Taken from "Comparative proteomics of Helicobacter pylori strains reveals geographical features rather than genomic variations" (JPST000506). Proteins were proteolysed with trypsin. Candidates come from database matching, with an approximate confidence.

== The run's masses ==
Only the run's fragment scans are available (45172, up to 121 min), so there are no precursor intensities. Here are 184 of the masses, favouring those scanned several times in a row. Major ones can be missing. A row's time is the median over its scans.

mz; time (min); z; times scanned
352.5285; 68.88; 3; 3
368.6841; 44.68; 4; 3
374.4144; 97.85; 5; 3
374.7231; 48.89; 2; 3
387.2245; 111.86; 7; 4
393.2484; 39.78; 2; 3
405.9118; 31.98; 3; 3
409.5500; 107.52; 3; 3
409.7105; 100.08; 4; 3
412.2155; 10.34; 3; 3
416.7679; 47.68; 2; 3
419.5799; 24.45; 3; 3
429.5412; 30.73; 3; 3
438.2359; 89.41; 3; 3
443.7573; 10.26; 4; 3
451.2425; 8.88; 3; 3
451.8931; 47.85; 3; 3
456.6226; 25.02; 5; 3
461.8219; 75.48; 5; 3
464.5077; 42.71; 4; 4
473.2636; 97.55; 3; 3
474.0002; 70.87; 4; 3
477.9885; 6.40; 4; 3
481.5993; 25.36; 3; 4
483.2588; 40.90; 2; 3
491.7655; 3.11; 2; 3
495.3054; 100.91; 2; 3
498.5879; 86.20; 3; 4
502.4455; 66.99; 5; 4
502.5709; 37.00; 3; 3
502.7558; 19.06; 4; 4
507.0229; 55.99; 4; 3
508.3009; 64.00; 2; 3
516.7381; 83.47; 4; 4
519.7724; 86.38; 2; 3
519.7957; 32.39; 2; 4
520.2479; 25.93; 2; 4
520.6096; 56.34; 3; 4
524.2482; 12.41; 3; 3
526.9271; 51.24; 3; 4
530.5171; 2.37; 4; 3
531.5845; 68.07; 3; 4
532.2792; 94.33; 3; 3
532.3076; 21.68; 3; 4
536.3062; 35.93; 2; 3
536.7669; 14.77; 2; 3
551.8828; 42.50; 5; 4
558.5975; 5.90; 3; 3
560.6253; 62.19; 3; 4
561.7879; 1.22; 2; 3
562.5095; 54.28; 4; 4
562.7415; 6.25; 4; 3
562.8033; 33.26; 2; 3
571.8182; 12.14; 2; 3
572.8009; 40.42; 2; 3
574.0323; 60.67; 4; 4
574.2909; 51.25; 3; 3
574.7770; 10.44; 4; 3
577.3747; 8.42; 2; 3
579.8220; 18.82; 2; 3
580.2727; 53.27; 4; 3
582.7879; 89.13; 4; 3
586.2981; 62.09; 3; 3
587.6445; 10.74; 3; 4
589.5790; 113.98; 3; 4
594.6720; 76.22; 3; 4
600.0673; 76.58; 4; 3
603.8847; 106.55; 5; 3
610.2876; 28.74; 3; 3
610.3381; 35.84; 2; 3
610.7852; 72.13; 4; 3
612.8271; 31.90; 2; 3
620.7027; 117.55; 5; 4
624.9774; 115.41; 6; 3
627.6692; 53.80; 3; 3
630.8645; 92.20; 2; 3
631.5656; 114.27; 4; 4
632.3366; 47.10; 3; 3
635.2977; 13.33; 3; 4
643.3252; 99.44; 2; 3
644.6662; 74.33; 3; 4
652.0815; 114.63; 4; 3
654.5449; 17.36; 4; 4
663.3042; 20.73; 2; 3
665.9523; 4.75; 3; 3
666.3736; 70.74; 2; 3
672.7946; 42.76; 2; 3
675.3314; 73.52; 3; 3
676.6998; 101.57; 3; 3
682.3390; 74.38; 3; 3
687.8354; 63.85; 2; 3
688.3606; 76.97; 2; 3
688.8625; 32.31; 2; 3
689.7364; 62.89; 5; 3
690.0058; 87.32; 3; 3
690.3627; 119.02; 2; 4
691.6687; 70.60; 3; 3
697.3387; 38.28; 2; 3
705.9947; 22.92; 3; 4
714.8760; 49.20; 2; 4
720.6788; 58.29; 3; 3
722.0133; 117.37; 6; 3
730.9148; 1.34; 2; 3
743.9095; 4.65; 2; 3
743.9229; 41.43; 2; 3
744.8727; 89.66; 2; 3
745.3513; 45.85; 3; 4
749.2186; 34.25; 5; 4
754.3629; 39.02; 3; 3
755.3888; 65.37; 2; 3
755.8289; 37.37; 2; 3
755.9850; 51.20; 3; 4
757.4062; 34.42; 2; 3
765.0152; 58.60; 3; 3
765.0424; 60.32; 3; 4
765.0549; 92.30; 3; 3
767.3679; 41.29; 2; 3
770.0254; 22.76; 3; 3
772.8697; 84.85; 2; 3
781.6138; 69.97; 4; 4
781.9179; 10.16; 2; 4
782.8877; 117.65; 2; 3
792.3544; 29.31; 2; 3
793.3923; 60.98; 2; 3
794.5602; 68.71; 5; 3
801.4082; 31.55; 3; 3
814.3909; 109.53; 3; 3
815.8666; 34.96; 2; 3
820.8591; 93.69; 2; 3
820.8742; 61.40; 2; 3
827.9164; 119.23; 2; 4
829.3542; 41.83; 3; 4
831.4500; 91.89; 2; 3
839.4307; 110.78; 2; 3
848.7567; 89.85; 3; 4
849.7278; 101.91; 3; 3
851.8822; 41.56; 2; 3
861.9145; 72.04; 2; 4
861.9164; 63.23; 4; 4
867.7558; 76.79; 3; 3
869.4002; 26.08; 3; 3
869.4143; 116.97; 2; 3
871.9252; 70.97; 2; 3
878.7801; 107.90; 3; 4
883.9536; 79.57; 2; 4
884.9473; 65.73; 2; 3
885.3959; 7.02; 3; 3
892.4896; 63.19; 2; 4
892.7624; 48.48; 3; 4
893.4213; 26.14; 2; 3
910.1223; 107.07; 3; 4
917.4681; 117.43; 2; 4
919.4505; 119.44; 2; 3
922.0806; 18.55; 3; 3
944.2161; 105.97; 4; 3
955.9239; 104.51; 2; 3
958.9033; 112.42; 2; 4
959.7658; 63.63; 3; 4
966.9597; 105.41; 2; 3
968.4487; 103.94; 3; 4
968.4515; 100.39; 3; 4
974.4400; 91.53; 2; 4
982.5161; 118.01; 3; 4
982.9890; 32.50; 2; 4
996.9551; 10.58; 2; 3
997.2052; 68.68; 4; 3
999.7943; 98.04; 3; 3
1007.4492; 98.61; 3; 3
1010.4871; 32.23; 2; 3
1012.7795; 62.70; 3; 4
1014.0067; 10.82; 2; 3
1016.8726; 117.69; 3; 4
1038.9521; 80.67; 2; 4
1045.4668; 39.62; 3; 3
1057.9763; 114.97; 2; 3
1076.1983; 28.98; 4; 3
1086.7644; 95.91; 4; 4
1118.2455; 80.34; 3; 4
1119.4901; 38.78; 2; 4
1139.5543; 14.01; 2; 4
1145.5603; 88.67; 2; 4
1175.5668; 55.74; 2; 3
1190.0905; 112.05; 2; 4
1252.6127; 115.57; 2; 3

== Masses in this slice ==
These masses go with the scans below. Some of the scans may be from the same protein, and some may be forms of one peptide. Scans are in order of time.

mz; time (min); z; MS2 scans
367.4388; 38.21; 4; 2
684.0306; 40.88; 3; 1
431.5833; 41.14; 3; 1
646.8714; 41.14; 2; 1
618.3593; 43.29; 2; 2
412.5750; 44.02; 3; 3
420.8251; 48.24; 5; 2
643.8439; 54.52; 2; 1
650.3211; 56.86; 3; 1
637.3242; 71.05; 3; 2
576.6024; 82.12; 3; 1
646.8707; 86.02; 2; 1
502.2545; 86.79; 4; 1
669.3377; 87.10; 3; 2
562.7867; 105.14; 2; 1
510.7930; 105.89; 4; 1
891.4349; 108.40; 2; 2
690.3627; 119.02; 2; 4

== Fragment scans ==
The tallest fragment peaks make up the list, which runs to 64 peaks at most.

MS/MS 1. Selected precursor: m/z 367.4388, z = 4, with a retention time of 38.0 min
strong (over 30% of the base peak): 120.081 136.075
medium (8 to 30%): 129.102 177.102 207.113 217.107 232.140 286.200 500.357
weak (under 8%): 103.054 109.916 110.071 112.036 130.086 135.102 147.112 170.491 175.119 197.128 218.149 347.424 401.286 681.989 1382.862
Assignments: none made
Leading candidate: no reliable match

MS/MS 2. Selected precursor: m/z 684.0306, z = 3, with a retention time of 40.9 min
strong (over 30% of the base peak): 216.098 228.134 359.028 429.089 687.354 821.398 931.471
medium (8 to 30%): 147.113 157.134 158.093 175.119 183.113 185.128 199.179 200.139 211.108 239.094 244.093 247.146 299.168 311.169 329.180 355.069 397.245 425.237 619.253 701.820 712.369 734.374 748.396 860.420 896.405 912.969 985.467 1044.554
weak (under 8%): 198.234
Assignments: none made
Leading candidate: no peptide assigned

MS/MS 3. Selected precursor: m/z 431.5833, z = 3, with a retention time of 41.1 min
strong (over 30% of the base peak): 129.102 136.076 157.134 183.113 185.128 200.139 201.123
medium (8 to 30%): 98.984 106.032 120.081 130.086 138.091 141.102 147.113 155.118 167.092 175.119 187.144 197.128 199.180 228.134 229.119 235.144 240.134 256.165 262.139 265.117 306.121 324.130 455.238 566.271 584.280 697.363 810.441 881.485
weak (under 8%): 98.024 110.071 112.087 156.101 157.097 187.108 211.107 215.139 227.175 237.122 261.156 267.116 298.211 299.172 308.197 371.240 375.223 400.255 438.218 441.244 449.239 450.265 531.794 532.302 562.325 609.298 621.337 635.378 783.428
Assignments:
- y1 +K, 147.113
- y2 +N, 261.156
- y3 +H[Carbamidomethyl], 455.238
- y4 +E, 584.280
- y5 +I, 697.363
- y6 +L, 810.441
- y7 +A, 881.485
- y7++, 441.244
- b2 +NL, 228.134
- b3 +A, 299.172
- y1-H2O, 129.102
- y1-NH3, 130.086
- y4-H2O, 566.271
- b2-NH3, 211.107
- a2, 200.139
- int. AIA, 256.165
- int. LAI, 298.211
- immonium H, 110.071
Leading candidate: NLAIALIEH[Carbamidomethyl]NK
P(correct): 75%
Lower-ranked matches: none of these (25%)
From: Large ribosomal subunit protein bL17 (rplQ, P56042), if the peptide is right

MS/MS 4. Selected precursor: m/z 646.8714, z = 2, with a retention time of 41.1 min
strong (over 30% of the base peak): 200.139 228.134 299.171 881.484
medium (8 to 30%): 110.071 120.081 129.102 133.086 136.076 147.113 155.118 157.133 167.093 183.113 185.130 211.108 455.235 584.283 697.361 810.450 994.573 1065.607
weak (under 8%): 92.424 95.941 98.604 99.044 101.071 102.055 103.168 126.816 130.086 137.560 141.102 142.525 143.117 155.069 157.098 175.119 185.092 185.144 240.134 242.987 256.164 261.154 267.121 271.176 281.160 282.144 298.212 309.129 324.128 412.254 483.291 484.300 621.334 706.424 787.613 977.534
Assignments:
- y1 +K, 147.113
- y2 +N, 261.154
- y3 +H[Carbamidomethyl], 455.235
- y4 +E, 584.283
- y5 +I, 697.361
- y6 +L, 810.450
- y7 +A, 881.484
- y8 +I, 994.573
- y9 +A, 1065.607
- b2 +NL, 228.134
- b3 +A, 299.171
- b4 +I, 412.254
- b5 +A, 483.291
- y1-H2O, 129.102
- y1-NH3, 130.086
- y8-NH3, 977.534
- b2-NH3, 211.108
- b3-H2O, 281.160
- b3-NH3, 282.144
- a2, 200.139
- a3, 271.176
- int. LA-CO, 157.133
- int. LA, 185.130
- int. AIA, 256.164
- int. LAI, 298.212
- int. H[Carbamidomethyl]N, 309.129
- int. EH[Carbamidomethyl], 324.128
- immonium E, 102.055
- immonium H, 110.071
Leading candidate: NLAIALIEH[Carbamidomethyl]NK
P(correct): 75%
Lower-ranked matches: none of these (25%)
From: Large ribosomal subunit protein bL17 (rplQ, P56042), if the peptide is right

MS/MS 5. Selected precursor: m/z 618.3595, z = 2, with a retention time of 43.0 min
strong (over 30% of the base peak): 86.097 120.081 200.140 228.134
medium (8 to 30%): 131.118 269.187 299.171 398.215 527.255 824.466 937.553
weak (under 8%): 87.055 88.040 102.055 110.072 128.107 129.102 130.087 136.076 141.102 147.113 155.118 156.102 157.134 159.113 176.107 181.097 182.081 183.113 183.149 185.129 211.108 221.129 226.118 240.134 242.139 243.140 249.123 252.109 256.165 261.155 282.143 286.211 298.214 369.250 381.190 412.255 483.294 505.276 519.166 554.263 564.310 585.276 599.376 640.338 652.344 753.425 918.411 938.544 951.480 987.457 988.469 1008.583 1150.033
Assignments:
- y1 +K, 147.113
- y2 +N, 261.155
- y3 +H, 398.215
- y4 +E, 527.255
- y5 +I, 640.338
- y6 +L, 753.425
- y7 +A, 824.466
- y8 +I, 937.553
- y9 +A, 1008.583
- b2 +NL, 228.134
- b3 +A, 299.171
- b4 +I, 412.255
- b5 +A, 483.294
- y1-H2O, 129.102
- y1-NH3, 130.087
- y3-NH3, 381.190
- b2-NH3, 211.108
- b3-NH3, 282.143
- a1, 87.055
- a2, 200.140
- int. LA-CO, 157.134
- int. LA, 185.129
- int. HN, 252.109
- int. AIA, 256.165
- int. LAI, 298.214
- int. LAIA, 369.250
- immonium L/I, 86.097
- immonium E, 102.055
- immonium H, 110.072
Leading candidate: NLAIALIEHNK
P(correct): 99%
From: Large ribosomal subunit protein bL17 (rplQ, P56042)

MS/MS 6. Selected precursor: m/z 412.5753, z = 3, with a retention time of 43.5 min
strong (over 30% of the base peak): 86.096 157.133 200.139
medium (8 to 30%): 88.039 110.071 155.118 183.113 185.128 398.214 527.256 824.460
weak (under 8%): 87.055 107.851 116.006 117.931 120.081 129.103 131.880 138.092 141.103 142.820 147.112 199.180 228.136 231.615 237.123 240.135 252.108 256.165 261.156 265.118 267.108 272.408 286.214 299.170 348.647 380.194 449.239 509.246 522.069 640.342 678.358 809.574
The same neutral mass as scan 5, in a different charge state and at about the same time. Recurring here: scan 5's b2, b3, y1, y2, y3, y4, y5 and y7.
Assignments:
- y1 +K, 147.112
- y2 +N, 261.156
- y3 +H, 398.214
- y4 +E, 527.256
- y5 +I, 640.342
- y7 +AL, 824.460
- b2 +NL, 228.136
- b3 +A, 299.170
- y1-H2O, 129.103
- y4-H2O, 509.246
- a1, 87.055
- a2, 200.139
- int. LA-CO, 157.133
- int. LA, 185.128
- int. HN, 252.108
- int. AIA, 256.165
- int. EH, 267.108
- int. IEH, 380.194
- immonium L/I, 86.096
- immonium H, 110.071
Leading candidate: NLAIALIEHNK
P(correct): 99%
From: Large ribosomal subunit protein bL17 (rplQ, P56042)

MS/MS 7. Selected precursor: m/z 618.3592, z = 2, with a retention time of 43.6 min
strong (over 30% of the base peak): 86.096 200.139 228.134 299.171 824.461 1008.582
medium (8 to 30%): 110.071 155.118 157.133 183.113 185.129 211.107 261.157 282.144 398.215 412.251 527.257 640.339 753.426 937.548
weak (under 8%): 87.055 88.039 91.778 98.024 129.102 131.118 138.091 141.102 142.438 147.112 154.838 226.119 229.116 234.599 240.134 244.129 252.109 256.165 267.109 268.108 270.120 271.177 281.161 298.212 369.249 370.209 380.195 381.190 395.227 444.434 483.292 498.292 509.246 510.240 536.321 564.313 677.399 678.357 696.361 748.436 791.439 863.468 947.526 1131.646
Same neutral mass as scan 6, at another charge and at about the same time. Recurring here: that scan's b2, b3, y1, y2, y3, y4, y5 and y7.
Assignments:
- y1 +K, 147.112
- y2 +N, 261.157
- y3 +H, 398.215
- y4 +E, 527.257
- y5 +I, 640.339
- y6 +L, 753.426
- y7 +A, 824.461
- y8 +I, 937.548
- y9 +A, 1008.582
- b2 +NL, 228.134
- b3 +A, 299.171
- b4 +I, 412.251
- b5 +A, 483.292
- y1-H2O, 129.102
- y2-NH3, 244.129
- y3-NH3, 381.190
- y4-H2O, 509.246
- b2-NH3, 211.107
- b3-H2O, 281.161
- b3-NH3, 282.144
- b4-NH3, 395.227
- a1, 87.055
- a2, 200.139
- a3, 271.177
- int. LA-CO, 157.133
- int. LA, 185.129
- int. HN, 252.109
- int. AIA, 256.165
- int. EH, 267.109
- int. LAI, 298.212
- int. LAIA, 369.249
- int. IEH, 380.195
- immonium L/I, 86.096
- immonium H, 110.071
Leading candidate: NLAIALIEHNK
P(correct): 99%
From: Large ribosomal subunit protein bL17 (rplQ, P56042)

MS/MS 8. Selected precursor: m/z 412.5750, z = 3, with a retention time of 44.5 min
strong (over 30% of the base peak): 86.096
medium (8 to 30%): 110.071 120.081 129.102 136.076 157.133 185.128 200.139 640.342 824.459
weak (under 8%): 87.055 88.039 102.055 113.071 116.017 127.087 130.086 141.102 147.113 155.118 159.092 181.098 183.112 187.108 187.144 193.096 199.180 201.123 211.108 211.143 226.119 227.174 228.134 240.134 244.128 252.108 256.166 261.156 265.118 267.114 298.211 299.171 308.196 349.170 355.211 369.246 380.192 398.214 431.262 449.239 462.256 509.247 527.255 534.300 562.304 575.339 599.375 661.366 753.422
Same neutral mass as scan 7, at another charge. Recurring here: that scan's b3, y1, y2, y3, y4, y5, y6 and y7.
Assignments:
- y1 +K, 147.113
- y2 +N, 261.156
- y3 +H, 398.214
- y4 +E, 527.255
- y5 +I, 640.342
- y6 +L, 753.422
- y7 +A, 824.459
- b2 +NL, 228.134
- b3 +A, 299.171
- y1-H2O, 129.102
- y1-NH3, 130.086
- y2-NH3, 244.128
- y4-H2O, 509.247
- b2-NH3, 211.108
- a1, 87.055
- a2, 200.139
- int. LA-CO, 157.133
- int. LA, 185.128
- int. LI-CO, 199.180
- int. LI, 227.174
- int. HN, 252.108
- int. AIA, 256.166
- int. LAI, 298.211
- int. LAIA, 369.246
- int. IEH, 380.192
- immonium L/I, 86.096
- immonium E, 102.055
- immonium H, 110.071
Leading candidate: NLAIALIEHNK
P(correct): 99%
From: Large ribosomal subunit protein bL17 (rplQ, P56042)

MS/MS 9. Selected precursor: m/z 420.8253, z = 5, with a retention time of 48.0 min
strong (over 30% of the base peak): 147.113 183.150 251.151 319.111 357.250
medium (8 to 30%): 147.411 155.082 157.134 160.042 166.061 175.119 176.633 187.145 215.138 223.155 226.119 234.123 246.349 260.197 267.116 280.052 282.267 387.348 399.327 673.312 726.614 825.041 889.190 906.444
Assignments: none made
Leading candidate: unassigned

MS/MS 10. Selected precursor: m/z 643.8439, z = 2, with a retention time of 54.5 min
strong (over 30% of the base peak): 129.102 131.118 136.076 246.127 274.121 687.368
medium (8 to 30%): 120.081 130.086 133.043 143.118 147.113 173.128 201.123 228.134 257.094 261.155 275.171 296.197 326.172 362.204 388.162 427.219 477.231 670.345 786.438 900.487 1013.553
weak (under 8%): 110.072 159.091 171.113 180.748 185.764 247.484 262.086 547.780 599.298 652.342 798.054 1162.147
Assignments:
- y1 +K, 147.113
- y2 +N, 261.155
- y3 +T, 362.204
- y4 +D, 477.231
- y6 +PL, 687.368
- y7 +V, 786.438
- y8 +N, 900.487
- y9 +L, 1013.553
- b2 +LC[Carbamidomethyl], 274.121
- y1-H2O, 129.102
- y1-NH3, 130.086
- y6-NH3, 670.345
- a2, 246.127
- int. LN, 228.134
- int. PLD, 326.172
- int. PLDT, 427.219
- immonium C(cam), 133.043
Leading candidate: LC[Carbamidomethyl]LNVPLDTNK
P(correct): 99%
From: Methyltransferase (BB413_02815, A0A2A6XE98)

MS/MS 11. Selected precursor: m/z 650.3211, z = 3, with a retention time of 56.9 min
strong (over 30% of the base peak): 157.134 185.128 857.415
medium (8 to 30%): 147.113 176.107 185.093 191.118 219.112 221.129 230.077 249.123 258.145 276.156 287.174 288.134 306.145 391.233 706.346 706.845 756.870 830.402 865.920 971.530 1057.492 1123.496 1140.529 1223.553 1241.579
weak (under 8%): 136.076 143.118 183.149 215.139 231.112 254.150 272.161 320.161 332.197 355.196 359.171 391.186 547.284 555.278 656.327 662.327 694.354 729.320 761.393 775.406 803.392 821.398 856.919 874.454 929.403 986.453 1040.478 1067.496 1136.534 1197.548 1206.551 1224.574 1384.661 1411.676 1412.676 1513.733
Assignments: none made
Leading candidate: unknown

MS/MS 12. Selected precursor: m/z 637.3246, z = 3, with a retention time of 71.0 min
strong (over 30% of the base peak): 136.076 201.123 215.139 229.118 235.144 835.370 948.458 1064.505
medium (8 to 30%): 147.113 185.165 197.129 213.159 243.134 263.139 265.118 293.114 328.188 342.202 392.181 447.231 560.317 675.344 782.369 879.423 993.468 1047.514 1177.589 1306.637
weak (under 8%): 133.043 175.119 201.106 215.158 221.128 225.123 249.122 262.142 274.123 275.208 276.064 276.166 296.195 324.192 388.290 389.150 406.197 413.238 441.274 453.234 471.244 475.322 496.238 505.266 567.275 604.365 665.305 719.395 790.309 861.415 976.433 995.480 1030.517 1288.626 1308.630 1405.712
Assignments:
- y1 +K, 147.113
- y2 +K, 275.208
- y3 +L, 388.290
- y4 +S, 475.322
- y5 +E, 604.365
- y6 +D, 719.395
- y7 +C[Carbamidomethyl], 879.423
- y8 +N, 993.468
- y9 +A, 1064.505
- y10 +I, 1177.589
- y11 +E, 1306.637
- y12 +V, 1405.712
- b2 +VY, 263.139
- b3 +E, 392.181
- b4 +I, 505.266
- y7-H2O, 861.415
- y8-NH3, 976.433
- y11-H2O, 1288.626
- a2, 235.144
- int. IV-CO, 185.165
- int. SL, 201.123
- int. IV, 213.159
- int. EI-CO, 215.139
- int. EI-H2O, 225.123
- int. VE, 229.118
- int. EI, 243.134
- int. YE-CO, 265.118
- int. C[Carbamidomethyl]D, 276.064
- int. YE, 293.114
- int. EIV-H2O, 324.192
- int. EIV, 342.202
- int. YEI, 406.197
- int. VEIA, 413.238
- int. EIVE, 471.244
- immonium C(cam), 133.043
- immonium Y, 136.076
Leading candidate: VYEIVEIANC[Carbamidomethyl]DESLKK
P(correct): 99%
From: Ferrous iron transport protein A (HK440_04650, A0A2A6YTA2)

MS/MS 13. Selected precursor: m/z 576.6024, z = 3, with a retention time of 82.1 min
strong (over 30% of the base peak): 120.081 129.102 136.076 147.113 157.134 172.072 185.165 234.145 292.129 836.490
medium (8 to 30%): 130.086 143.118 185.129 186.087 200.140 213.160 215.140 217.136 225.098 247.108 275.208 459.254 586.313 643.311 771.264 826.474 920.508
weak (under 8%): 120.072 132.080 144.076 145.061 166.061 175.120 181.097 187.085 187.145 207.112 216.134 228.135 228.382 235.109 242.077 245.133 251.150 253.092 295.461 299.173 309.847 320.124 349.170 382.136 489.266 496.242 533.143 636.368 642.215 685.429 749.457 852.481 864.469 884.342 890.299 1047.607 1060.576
Assignments:
- y1 +K, 147.113
- y2 +S, 234.145
- y3 +D, 349.170
- y4 +F, 496.242
- y5 +F, 643.311
- b2 +AL, 185.129
- y1-H2O, 129.102
- y1-NH3, 130.086
- y2-H2O, 216.134
- a2, 157.134
- int. DHE, 382.136
- immonium F, 120.081
- immonium Y, 136.076
Leading candidate: ALQYDDHEIFFDSK
P(correct): 90%
From: LPS export ABC transporter periplasmic protein LptC (HGK51_07715, A0ABD7CF53)

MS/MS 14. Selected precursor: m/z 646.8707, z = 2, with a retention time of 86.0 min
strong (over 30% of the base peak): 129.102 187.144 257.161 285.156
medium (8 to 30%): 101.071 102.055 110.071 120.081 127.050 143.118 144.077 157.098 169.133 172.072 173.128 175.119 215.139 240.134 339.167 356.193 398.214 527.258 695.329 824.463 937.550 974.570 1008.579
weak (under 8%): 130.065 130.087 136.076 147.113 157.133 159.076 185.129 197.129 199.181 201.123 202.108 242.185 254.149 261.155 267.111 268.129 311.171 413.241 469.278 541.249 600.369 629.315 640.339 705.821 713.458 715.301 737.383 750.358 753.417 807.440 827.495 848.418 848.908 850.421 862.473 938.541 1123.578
Against scan 5, this peptide measures about 57.02 Da heavier. Shared peaks include that scan's y2, y3, y4, y5, y6, y7, y8 and y9. Shifted by that mass: scan 5's b2 to 285.156, b3 to 356.193, b4 to 469.278.
Assignments:
- y1 +K, 147.113
- y2 +N, 261.155
- y3 +H, 398.214
- y4 +E, 527.258
- y5 +I, 640.339
- y6 +L, 753.417
- y7 +A, 824.463
- y8 +I, 937.550
- y9 +A, 1008.579
- b1 +[Carbamidomethyl]-N, 172.072
- b2 +L, 285.156
- b3 +A, 356.193
- b4 +I, 469.278
- y1-H2O, 129.102
- y1-NH3, 130.087
- y7-NH3, 807.440
- b2-NH3, 268.129
- b3-NH3, 339.167
- a1, 144.077
- a2, 257.161
- int. LA-CO, 157.133
- int. LA, 185.129
- int. EH, 267.111
- immonium E, 102.055
- immonium H, 110.071
Leading candidate: [Carbamidomethyl]-NLAIALIEHNK
P(correct): 75%
Lower-ranked matches: none of these (25%)
From: Large ribosomal subunit protein bL17 (rplQ, P56042), if the peptide is right

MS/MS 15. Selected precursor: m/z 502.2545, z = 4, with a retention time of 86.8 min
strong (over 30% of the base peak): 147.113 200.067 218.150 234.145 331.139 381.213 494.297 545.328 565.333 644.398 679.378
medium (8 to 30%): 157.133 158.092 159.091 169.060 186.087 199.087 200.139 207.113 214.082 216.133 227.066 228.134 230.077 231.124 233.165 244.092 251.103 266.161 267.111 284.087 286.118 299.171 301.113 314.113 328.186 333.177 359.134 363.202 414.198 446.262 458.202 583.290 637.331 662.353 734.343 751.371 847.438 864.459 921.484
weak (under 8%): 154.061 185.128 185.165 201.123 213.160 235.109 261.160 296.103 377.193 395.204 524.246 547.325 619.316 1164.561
Assignments:
- y1 +K, 147.113
- y2 +S, 234.145
- y3 +F, 381.213
- y4 +I, 494.297
- y5 +A, 565.333
- y6 +N, 679.378
- b2 +KH, 266.161
- b3 +E, 395.204
- b4 +E, 524.246
- b5 +L, 637.331
- b6 +N, 751.371
- b7 +L, 864.459
- b8 +G, 921.484
- b10 +QD, 1164.561
- y2-H2O, 216.133
- y3-H2O, 363.202
- y5-H2O, 547.325
- y6-NH3, 662.353
- b3-H2O, 377.193
- b5-H2O, 619.316
- b6-NH3, 734.343
- b7-NH3, 847.438
- int. LGQ, 299.171
- int. GQD, 301.113
- int. LGQD, 414.198
Leading candidate: KHEELNLGQDYNAIFSK
P(correct): 99%
From: a variant or close relative of Type II restriction endonuclease (NCTC13338_00442, A0A377IPS1)

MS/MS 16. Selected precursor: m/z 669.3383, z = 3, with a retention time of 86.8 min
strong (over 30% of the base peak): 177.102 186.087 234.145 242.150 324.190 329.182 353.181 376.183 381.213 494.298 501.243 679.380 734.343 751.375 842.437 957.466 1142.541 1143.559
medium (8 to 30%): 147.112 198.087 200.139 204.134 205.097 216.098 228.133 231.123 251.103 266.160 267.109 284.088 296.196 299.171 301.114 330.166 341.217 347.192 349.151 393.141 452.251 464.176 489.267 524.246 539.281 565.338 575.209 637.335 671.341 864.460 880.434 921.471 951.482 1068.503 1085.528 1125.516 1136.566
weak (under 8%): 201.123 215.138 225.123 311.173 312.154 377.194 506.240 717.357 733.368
Same neutral mass as scan 15, at another charge and at about the same time. The peaks in common include scan 15's b7, b8, y1, y2, y3, y4, y5 and y6.
Assignments:
- y1 +K, 147.112
- y2 +S, 234.145
- y3 +F, 381.213
- y4 +I, 494.298
- y5 +A, 565.338
- y6 +N, 679.380
- y7 +Y, 842.437
- y8 +D, 957.466
- y9 +Q, 1085.528
- y10 +G, 1142.541
- b2 +KH, 266.160
- b4 +EE, 524.246
- b5 +L, 637.335
- b6 +N, 751.375
- b7 +L, 864.460
- b8 +G, 921.471
- y9-NH3, 1068.503
- y10-NH3, 1125.516
- b3-H2O, 377.194
- b4-H2O, 506.240
- b6-H2O, 733.368
- b6-NH3, 734.343
- int. GQ, 186.087
- int. LN-CO, 200.139
- int. LN, 228.133
- int. HE, 267.109
- int. LGQ, 299.171
- int. GQD, 301.114
- int. LNL, 341.217
- int. YNA, 349.151
- int. DYN, 393.141
- int. GQDY, 464.176
Leading candidate: KHEELNLGQDYNAIFSK
P(correct): 99%
From: a variant or close relative of Type II restriction endonuclease (NCTC13338_00442, A0A377IPS1)

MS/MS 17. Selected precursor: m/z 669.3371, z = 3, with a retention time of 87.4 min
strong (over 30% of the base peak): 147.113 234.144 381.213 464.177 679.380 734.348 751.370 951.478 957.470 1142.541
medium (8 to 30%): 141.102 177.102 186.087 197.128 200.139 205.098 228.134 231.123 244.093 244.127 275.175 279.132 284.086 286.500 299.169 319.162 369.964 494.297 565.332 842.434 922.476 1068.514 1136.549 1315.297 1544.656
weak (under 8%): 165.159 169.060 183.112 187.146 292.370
The same neutral mass as scan 15, in a different charge state. The peaks in common include that scan's b6, y1, y2, y3, y4, y5 and y6.
Assignments:
- y1 +K, 147.113
- y2 +S, 234.144
- y3 +F, 381.213
- y4 +I, 494.297
- y5 +A, 565.332
- y6 +N, 679.380
- y7 +Y, 842.434
- y8 +D, 957.470
- y10 +GQ, 1142.541
- b6, 751.370
- y9-NH3, 1068.514
- b6-NH3, 734.348
- int. GQ, 186.087
- int. LN-CO, 200.139
- int. LN, 228.134
- int. QD, 244.093
- int. LGQ, 299.169
- int. GQDY, 464.177
Leading candidate: KHEELNLGQDYNAIFSK
P(correct): 99%
From: a variant or close relative of Type II restriction endonuclease (NCTC13338_00442, A0A377IPS1)

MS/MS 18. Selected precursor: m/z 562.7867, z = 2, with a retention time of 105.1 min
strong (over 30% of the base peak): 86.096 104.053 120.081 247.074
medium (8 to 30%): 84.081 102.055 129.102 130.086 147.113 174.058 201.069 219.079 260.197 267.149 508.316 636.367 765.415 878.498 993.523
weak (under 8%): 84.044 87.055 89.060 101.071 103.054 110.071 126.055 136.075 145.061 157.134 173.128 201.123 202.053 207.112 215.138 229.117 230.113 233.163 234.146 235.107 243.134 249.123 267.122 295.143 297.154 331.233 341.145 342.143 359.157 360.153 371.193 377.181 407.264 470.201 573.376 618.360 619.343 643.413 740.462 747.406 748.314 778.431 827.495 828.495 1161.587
Assignments:
- y1 +K, 147.113
- y2 +L, 260.197
- y3 +F, 407.264
- y4 +T, 508.316
- y5 +Q, 636.367
- y6 +E, 765.415
- y7 +L, 878.498
- y8 +D, 993.523
- b2 +MD, 247.074
- y1-H2O, 129.102
- y1-NH3, 130.086
- y5-H2O, 618.360
- y5-NH3, 619.343
- y6-H2O, 747.406
- a2, 219.079
- int. DL-CO, 201.123
- int. LE-CO, 215.138
- int. DL, 229.117
- int. QT, 230.113
- int. LE, 243.134
- int. TF, 249.123
- int. EQT-H2O, 341.145
- int. EQT, 359.157
- int. LEQ, 371.193
- int. QTF, 377.181
- immonium E-H2O, 84.044
- immonium K-NH3, 84.081
- immonium L/I, 86.096
- immonium Q, 101.071
- immonium E, 102.055
- immonium M, 104.053
- immonium F, 120.081
Leading candidate: MDLEQTFLK
P(correct): 99%
From: Type II restriction endonuclease (NCTC13338_00442, A0A377IPS1)
Apparently also in the isolation window: FFSPAQLALK (2+, m/z 561.32): b2 295.143, y3 331.233, y6 643.413, y7 740.462, y8 827.495

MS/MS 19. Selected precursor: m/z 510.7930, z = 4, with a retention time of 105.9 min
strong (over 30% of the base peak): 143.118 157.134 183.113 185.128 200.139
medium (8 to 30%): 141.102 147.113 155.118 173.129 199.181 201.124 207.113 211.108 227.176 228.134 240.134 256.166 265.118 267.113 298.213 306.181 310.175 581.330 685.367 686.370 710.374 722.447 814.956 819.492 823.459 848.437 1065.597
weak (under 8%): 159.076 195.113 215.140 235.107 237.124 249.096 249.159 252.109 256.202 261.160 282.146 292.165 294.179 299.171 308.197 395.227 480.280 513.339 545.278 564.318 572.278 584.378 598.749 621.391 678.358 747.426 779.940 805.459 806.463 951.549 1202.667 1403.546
Against scan 5, this peptide measures about 804.44 Da heavier. The peaks in common include that scan's b2, b3 and y1. Moved by the same mass: scan 5's y2 to 1065.597 (y9 here), y3 to 1202.667 (y10 here).
Assignments:
- y1 +K, 147.113
- y2 +Y, 310.175
- y4 +GI, 480.280
- y5 +T, 581.330
- y6 +E, 710.374
- y7 +I, 823.459
- y8 +K, 951.549
- y9 +N, 1065.597
- y10 +H, 1202.667
- y14++, 814.956
- b2 +NL, 228.134
- b3 +A, 299.171
- y2-H2O, 292.165
- b2-NH3, 211.108
- b3-NH3, 282.146
- b4-NH3, 395.227
- a2, 200.139
- int. AIA, 256.166
- int. LAI, 298.213
Leading candidate: NLAIALIEHNKIETGIYK
P(correct): 99%
From: Large ribosomal subunit protein bL17 (rplQ, P56042)

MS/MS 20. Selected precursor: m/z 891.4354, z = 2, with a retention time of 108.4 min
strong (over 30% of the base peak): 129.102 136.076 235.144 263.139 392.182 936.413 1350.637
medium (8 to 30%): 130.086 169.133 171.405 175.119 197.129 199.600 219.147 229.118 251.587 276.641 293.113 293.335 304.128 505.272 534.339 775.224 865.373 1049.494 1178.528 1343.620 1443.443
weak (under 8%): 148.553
Relative to scan 12, this peptide measures about 128.10 Da lighter. The peaks in common include scan 12's b2 and b3. Moved by the same mass: scan 12's y8 to 865.373 (y7 here), y9 to 936.413 (y8 here), y10 to 1049.494 (y9 here), y11 to 1178.528 (y10 here).
Assignments:
- y7, 865.373
- y8 +A, 936.413
- y9 +I, 1049.494
- y10 +E, 1178.528
- b2 +VY, 263.139
- b3 +E, 392.182
- y1-H2O, 129.102
- y1-NH3, 130.086
- a2, 235.144
- int. VE, 229.118
- int. YE, 293.113
- immonium Y, 136.076
Leading candidate: VYEIVEIANC[Carbamidomethyl]DESLK
P(correct): 99%
From: Ferrous iron transport protein A (HK440_04650, A0A2A6YTA2)

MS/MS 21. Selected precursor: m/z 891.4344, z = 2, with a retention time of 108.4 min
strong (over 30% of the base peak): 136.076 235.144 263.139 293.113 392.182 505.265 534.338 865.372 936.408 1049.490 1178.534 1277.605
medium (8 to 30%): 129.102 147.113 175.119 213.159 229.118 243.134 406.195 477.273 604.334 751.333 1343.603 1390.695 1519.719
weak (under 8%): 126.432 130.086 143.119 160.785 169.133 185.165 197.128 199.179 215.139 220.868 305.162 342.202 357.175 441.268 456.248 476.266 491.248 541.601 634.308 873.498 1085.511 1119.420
Same precursor as scan 20 and at about the same time. The peaks in common include scan 20's b2, b3, y7, y8, y9 and y10.
Assignments:
- y1 +K, 147.113
- y4 +ESL, 476.266
- y6 +C[Carbamidomethyl]D, 751.333
- y7 +N, 865.372
- y8 +A, 936.408
- y9 +I, 1049.490
- y10 +E, 1178.534
- y11 +V, 1277.605
- y12 +I, 1390.695
- y13 +E, 1519.719
- b2 +VY, 263.139
- b3 +E, 392.182
- b4 +I, 505.265
- b5 +V, 604.334
- y1-H2O, 129.102
- y1-NH3, 130.086
- a2, 235.144
- a4, 477.273
- int. IV-CO, 185.165
- int. IV, 213.159
- int. EI-CO, 215.139
- int. VE, 229.118
- int. EI, 243.134
- int. YE, 293.113
- int. EIV, 342.202
- int. YEI, 406.195
- immonium Y, 136.076
Leading candidate: VYEIVEIANC[Carbamidomethyl]DESLK
P(correct): 99%
From: Ferrous iron transport protein A (HK440_04650, A0A2A6YTA2)

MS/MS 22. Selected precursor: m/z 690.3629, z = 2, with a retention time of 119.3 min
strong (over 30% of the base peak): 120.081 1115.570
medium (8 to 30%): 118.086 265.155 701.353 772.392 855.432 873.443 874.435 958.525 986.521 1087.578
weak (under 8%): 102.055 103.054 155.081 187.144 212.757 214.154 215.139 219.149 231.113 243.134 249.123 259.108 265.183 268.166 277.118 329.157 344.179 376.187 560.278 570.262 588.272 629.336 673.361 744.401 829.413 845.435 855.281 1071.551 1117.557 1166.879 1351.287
Assignments:
- y1 +V, 118.086
- y2 +F, 265.155
- b3 +RGD, 329.157
- b6 +AST, 588.272
- b7 +L, 701.353
- b8 +A, 772.392
- b9 +T, 873.443
- b10 +I, 986.521
- b11 +E, 1115.570
- y3-H2O, 376.187
- b6-H2O, 570.262
- b9-H2O, 855.432
- a6, 560.278
- a7, 673.361
- a8, 744.401
- a10, 958.525
- a11, 1087.578
- int. TL-CO, 187.144
- int. TL, 215.139
- int. IE, 243.134
- int. EF-CO, 249.123
- int. EF-H2O, 259.108
- int. EF, 277.118
- int. TIE, 344.179
- immonium E, 102.055
- immonium F, 120.081
Leading candidate: RGDASTLATIEFV
P(correct): 99%
From: Large ribosomal subunit protein bL17 (rplQ, P56042)

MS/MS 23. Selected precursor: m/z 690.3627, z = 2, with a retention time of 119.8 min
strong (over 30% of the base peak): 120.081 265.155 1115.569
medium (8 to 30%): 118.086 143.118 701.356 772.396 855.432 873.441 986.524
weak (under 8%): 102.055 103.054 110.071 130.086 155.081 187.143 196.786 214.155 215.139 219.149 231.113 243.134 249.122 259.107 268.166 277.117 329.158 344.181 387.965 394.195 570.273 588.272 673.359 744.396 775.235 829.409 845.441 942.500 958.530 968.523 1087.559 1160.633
Same precursor as scan 22. Recurring here: scan 22's b6, b7, b8, b9, b10, b11, y1 and y2.
Assignments:
- y1 +V, 118.086
- y2 +F, 265.155
- y3 +E, 394.195
- b3 +RGD, 329.158
- b6 +AST, 588.272
- b7 +L, 701.356
- b8 +A, 772.396
- b9 +T, 873.441
- b10 +I, 986.524
- b11 +E, 1115.569
- b9-H2O, 855.432
- b10-H2O, 968.523
- a7, 673.359
- a8, 744.396
- a9, 845.441
- a10, 958.530
- int. TL-CO, 187.143
- int. TL, 215.139
- int. IE, 243.134
- int. EF-CO, 249.122
- int. EF-H2O, 259.107
- int. EF, 277.117
- int. TIE, 344.181
- immonium E, 102.055
- immonium F, 120.081
Leading candidate: RGDASTLATIEFV
P(correct): 99%
From: Large ribosomal subunit protein bL17 (rplQ, P56042)

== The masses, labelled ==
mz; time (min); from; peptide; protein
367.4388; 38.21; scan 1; unknown; -
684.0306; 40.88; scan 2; unknown; -
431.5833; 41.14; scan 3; NLAIALIEH[Carbamidomethyl]NK (uncertain); rplQ, if the peptide is right
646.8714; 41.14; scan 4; NLAIALIEH[Carbamidomethyl]NK (uncertain); rplQ, if the peptide is right
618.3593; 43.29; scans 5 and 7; NLAIALIEHNK; rplQ
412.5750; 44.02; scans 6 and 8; NLAIALIEHNK; rplQ
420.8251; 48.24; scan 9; unknown; -
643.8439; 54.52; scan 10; LC[Carbamidomethyl]LNVPLDTNK; Methyltransferase (A0A2A6XE98)
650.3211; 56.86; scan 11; unknown; -
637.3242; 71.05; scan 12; VYEIVEIANC[Carbamidomethyl]DESLKK; Ferrous iron transport protein A (A0A2A6YTA2)
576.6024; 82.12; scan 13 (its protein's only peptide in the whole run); ALQYDDHEIFFDSK; LPS export ABC transporter periplasmic protein LptC (A0ABD7CF53) (rests on one peptide)
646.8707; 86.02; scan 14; [Carbamidomethyl]-NLAIALIEHNK (uncertain); rplQ, if the peptide is right
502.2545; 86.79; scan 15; KHEELNLGQDYNAIFSK; a variant or close relative of Type II restriction endonuclease (A0A377IPS1)
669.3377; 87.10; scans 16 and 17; KHEELNLGQDYNAIFSK; a variant or close relative of Type II restriction endonuclease (A0A377IPS1)
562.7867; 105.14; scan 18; MDLEQTFLK; Type II restriction endonuclease (A0A377IPS1)
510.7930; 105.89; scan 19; NLAIALIEHNKIETGIYK; rplQ
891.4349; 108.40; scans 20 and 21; VYEIVEIANC[Carbamidomethyl]DESLK; Ferrous iron transport protein A (A0A2A6YTA2)
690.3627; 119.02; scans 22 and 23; RGDASTLATIEFV; rplQ

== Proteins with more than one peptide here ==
- Scans 5, 6, 7, 8, 19, 22 and 23: 3 peptides of Large ribosomal subunit protein bL17 (rplQ, P56042). These scans cover residues 23-40 and 104-116 of its 116 residues. Scans 3, 4 and 14 may belong here too.
- Scans 12, 20 and 21: 2 peptides of Ferrous iron transport protein A (HK440_04650, A0A2A6YTA2). These scans cover residues 11-26 of its 76 residues.
- Scans 15, 16, 17 and 18: 2 peptides of Type II restriction endonuclease (NCTC13338_00442, A0A377IPS1) or of its close relatives.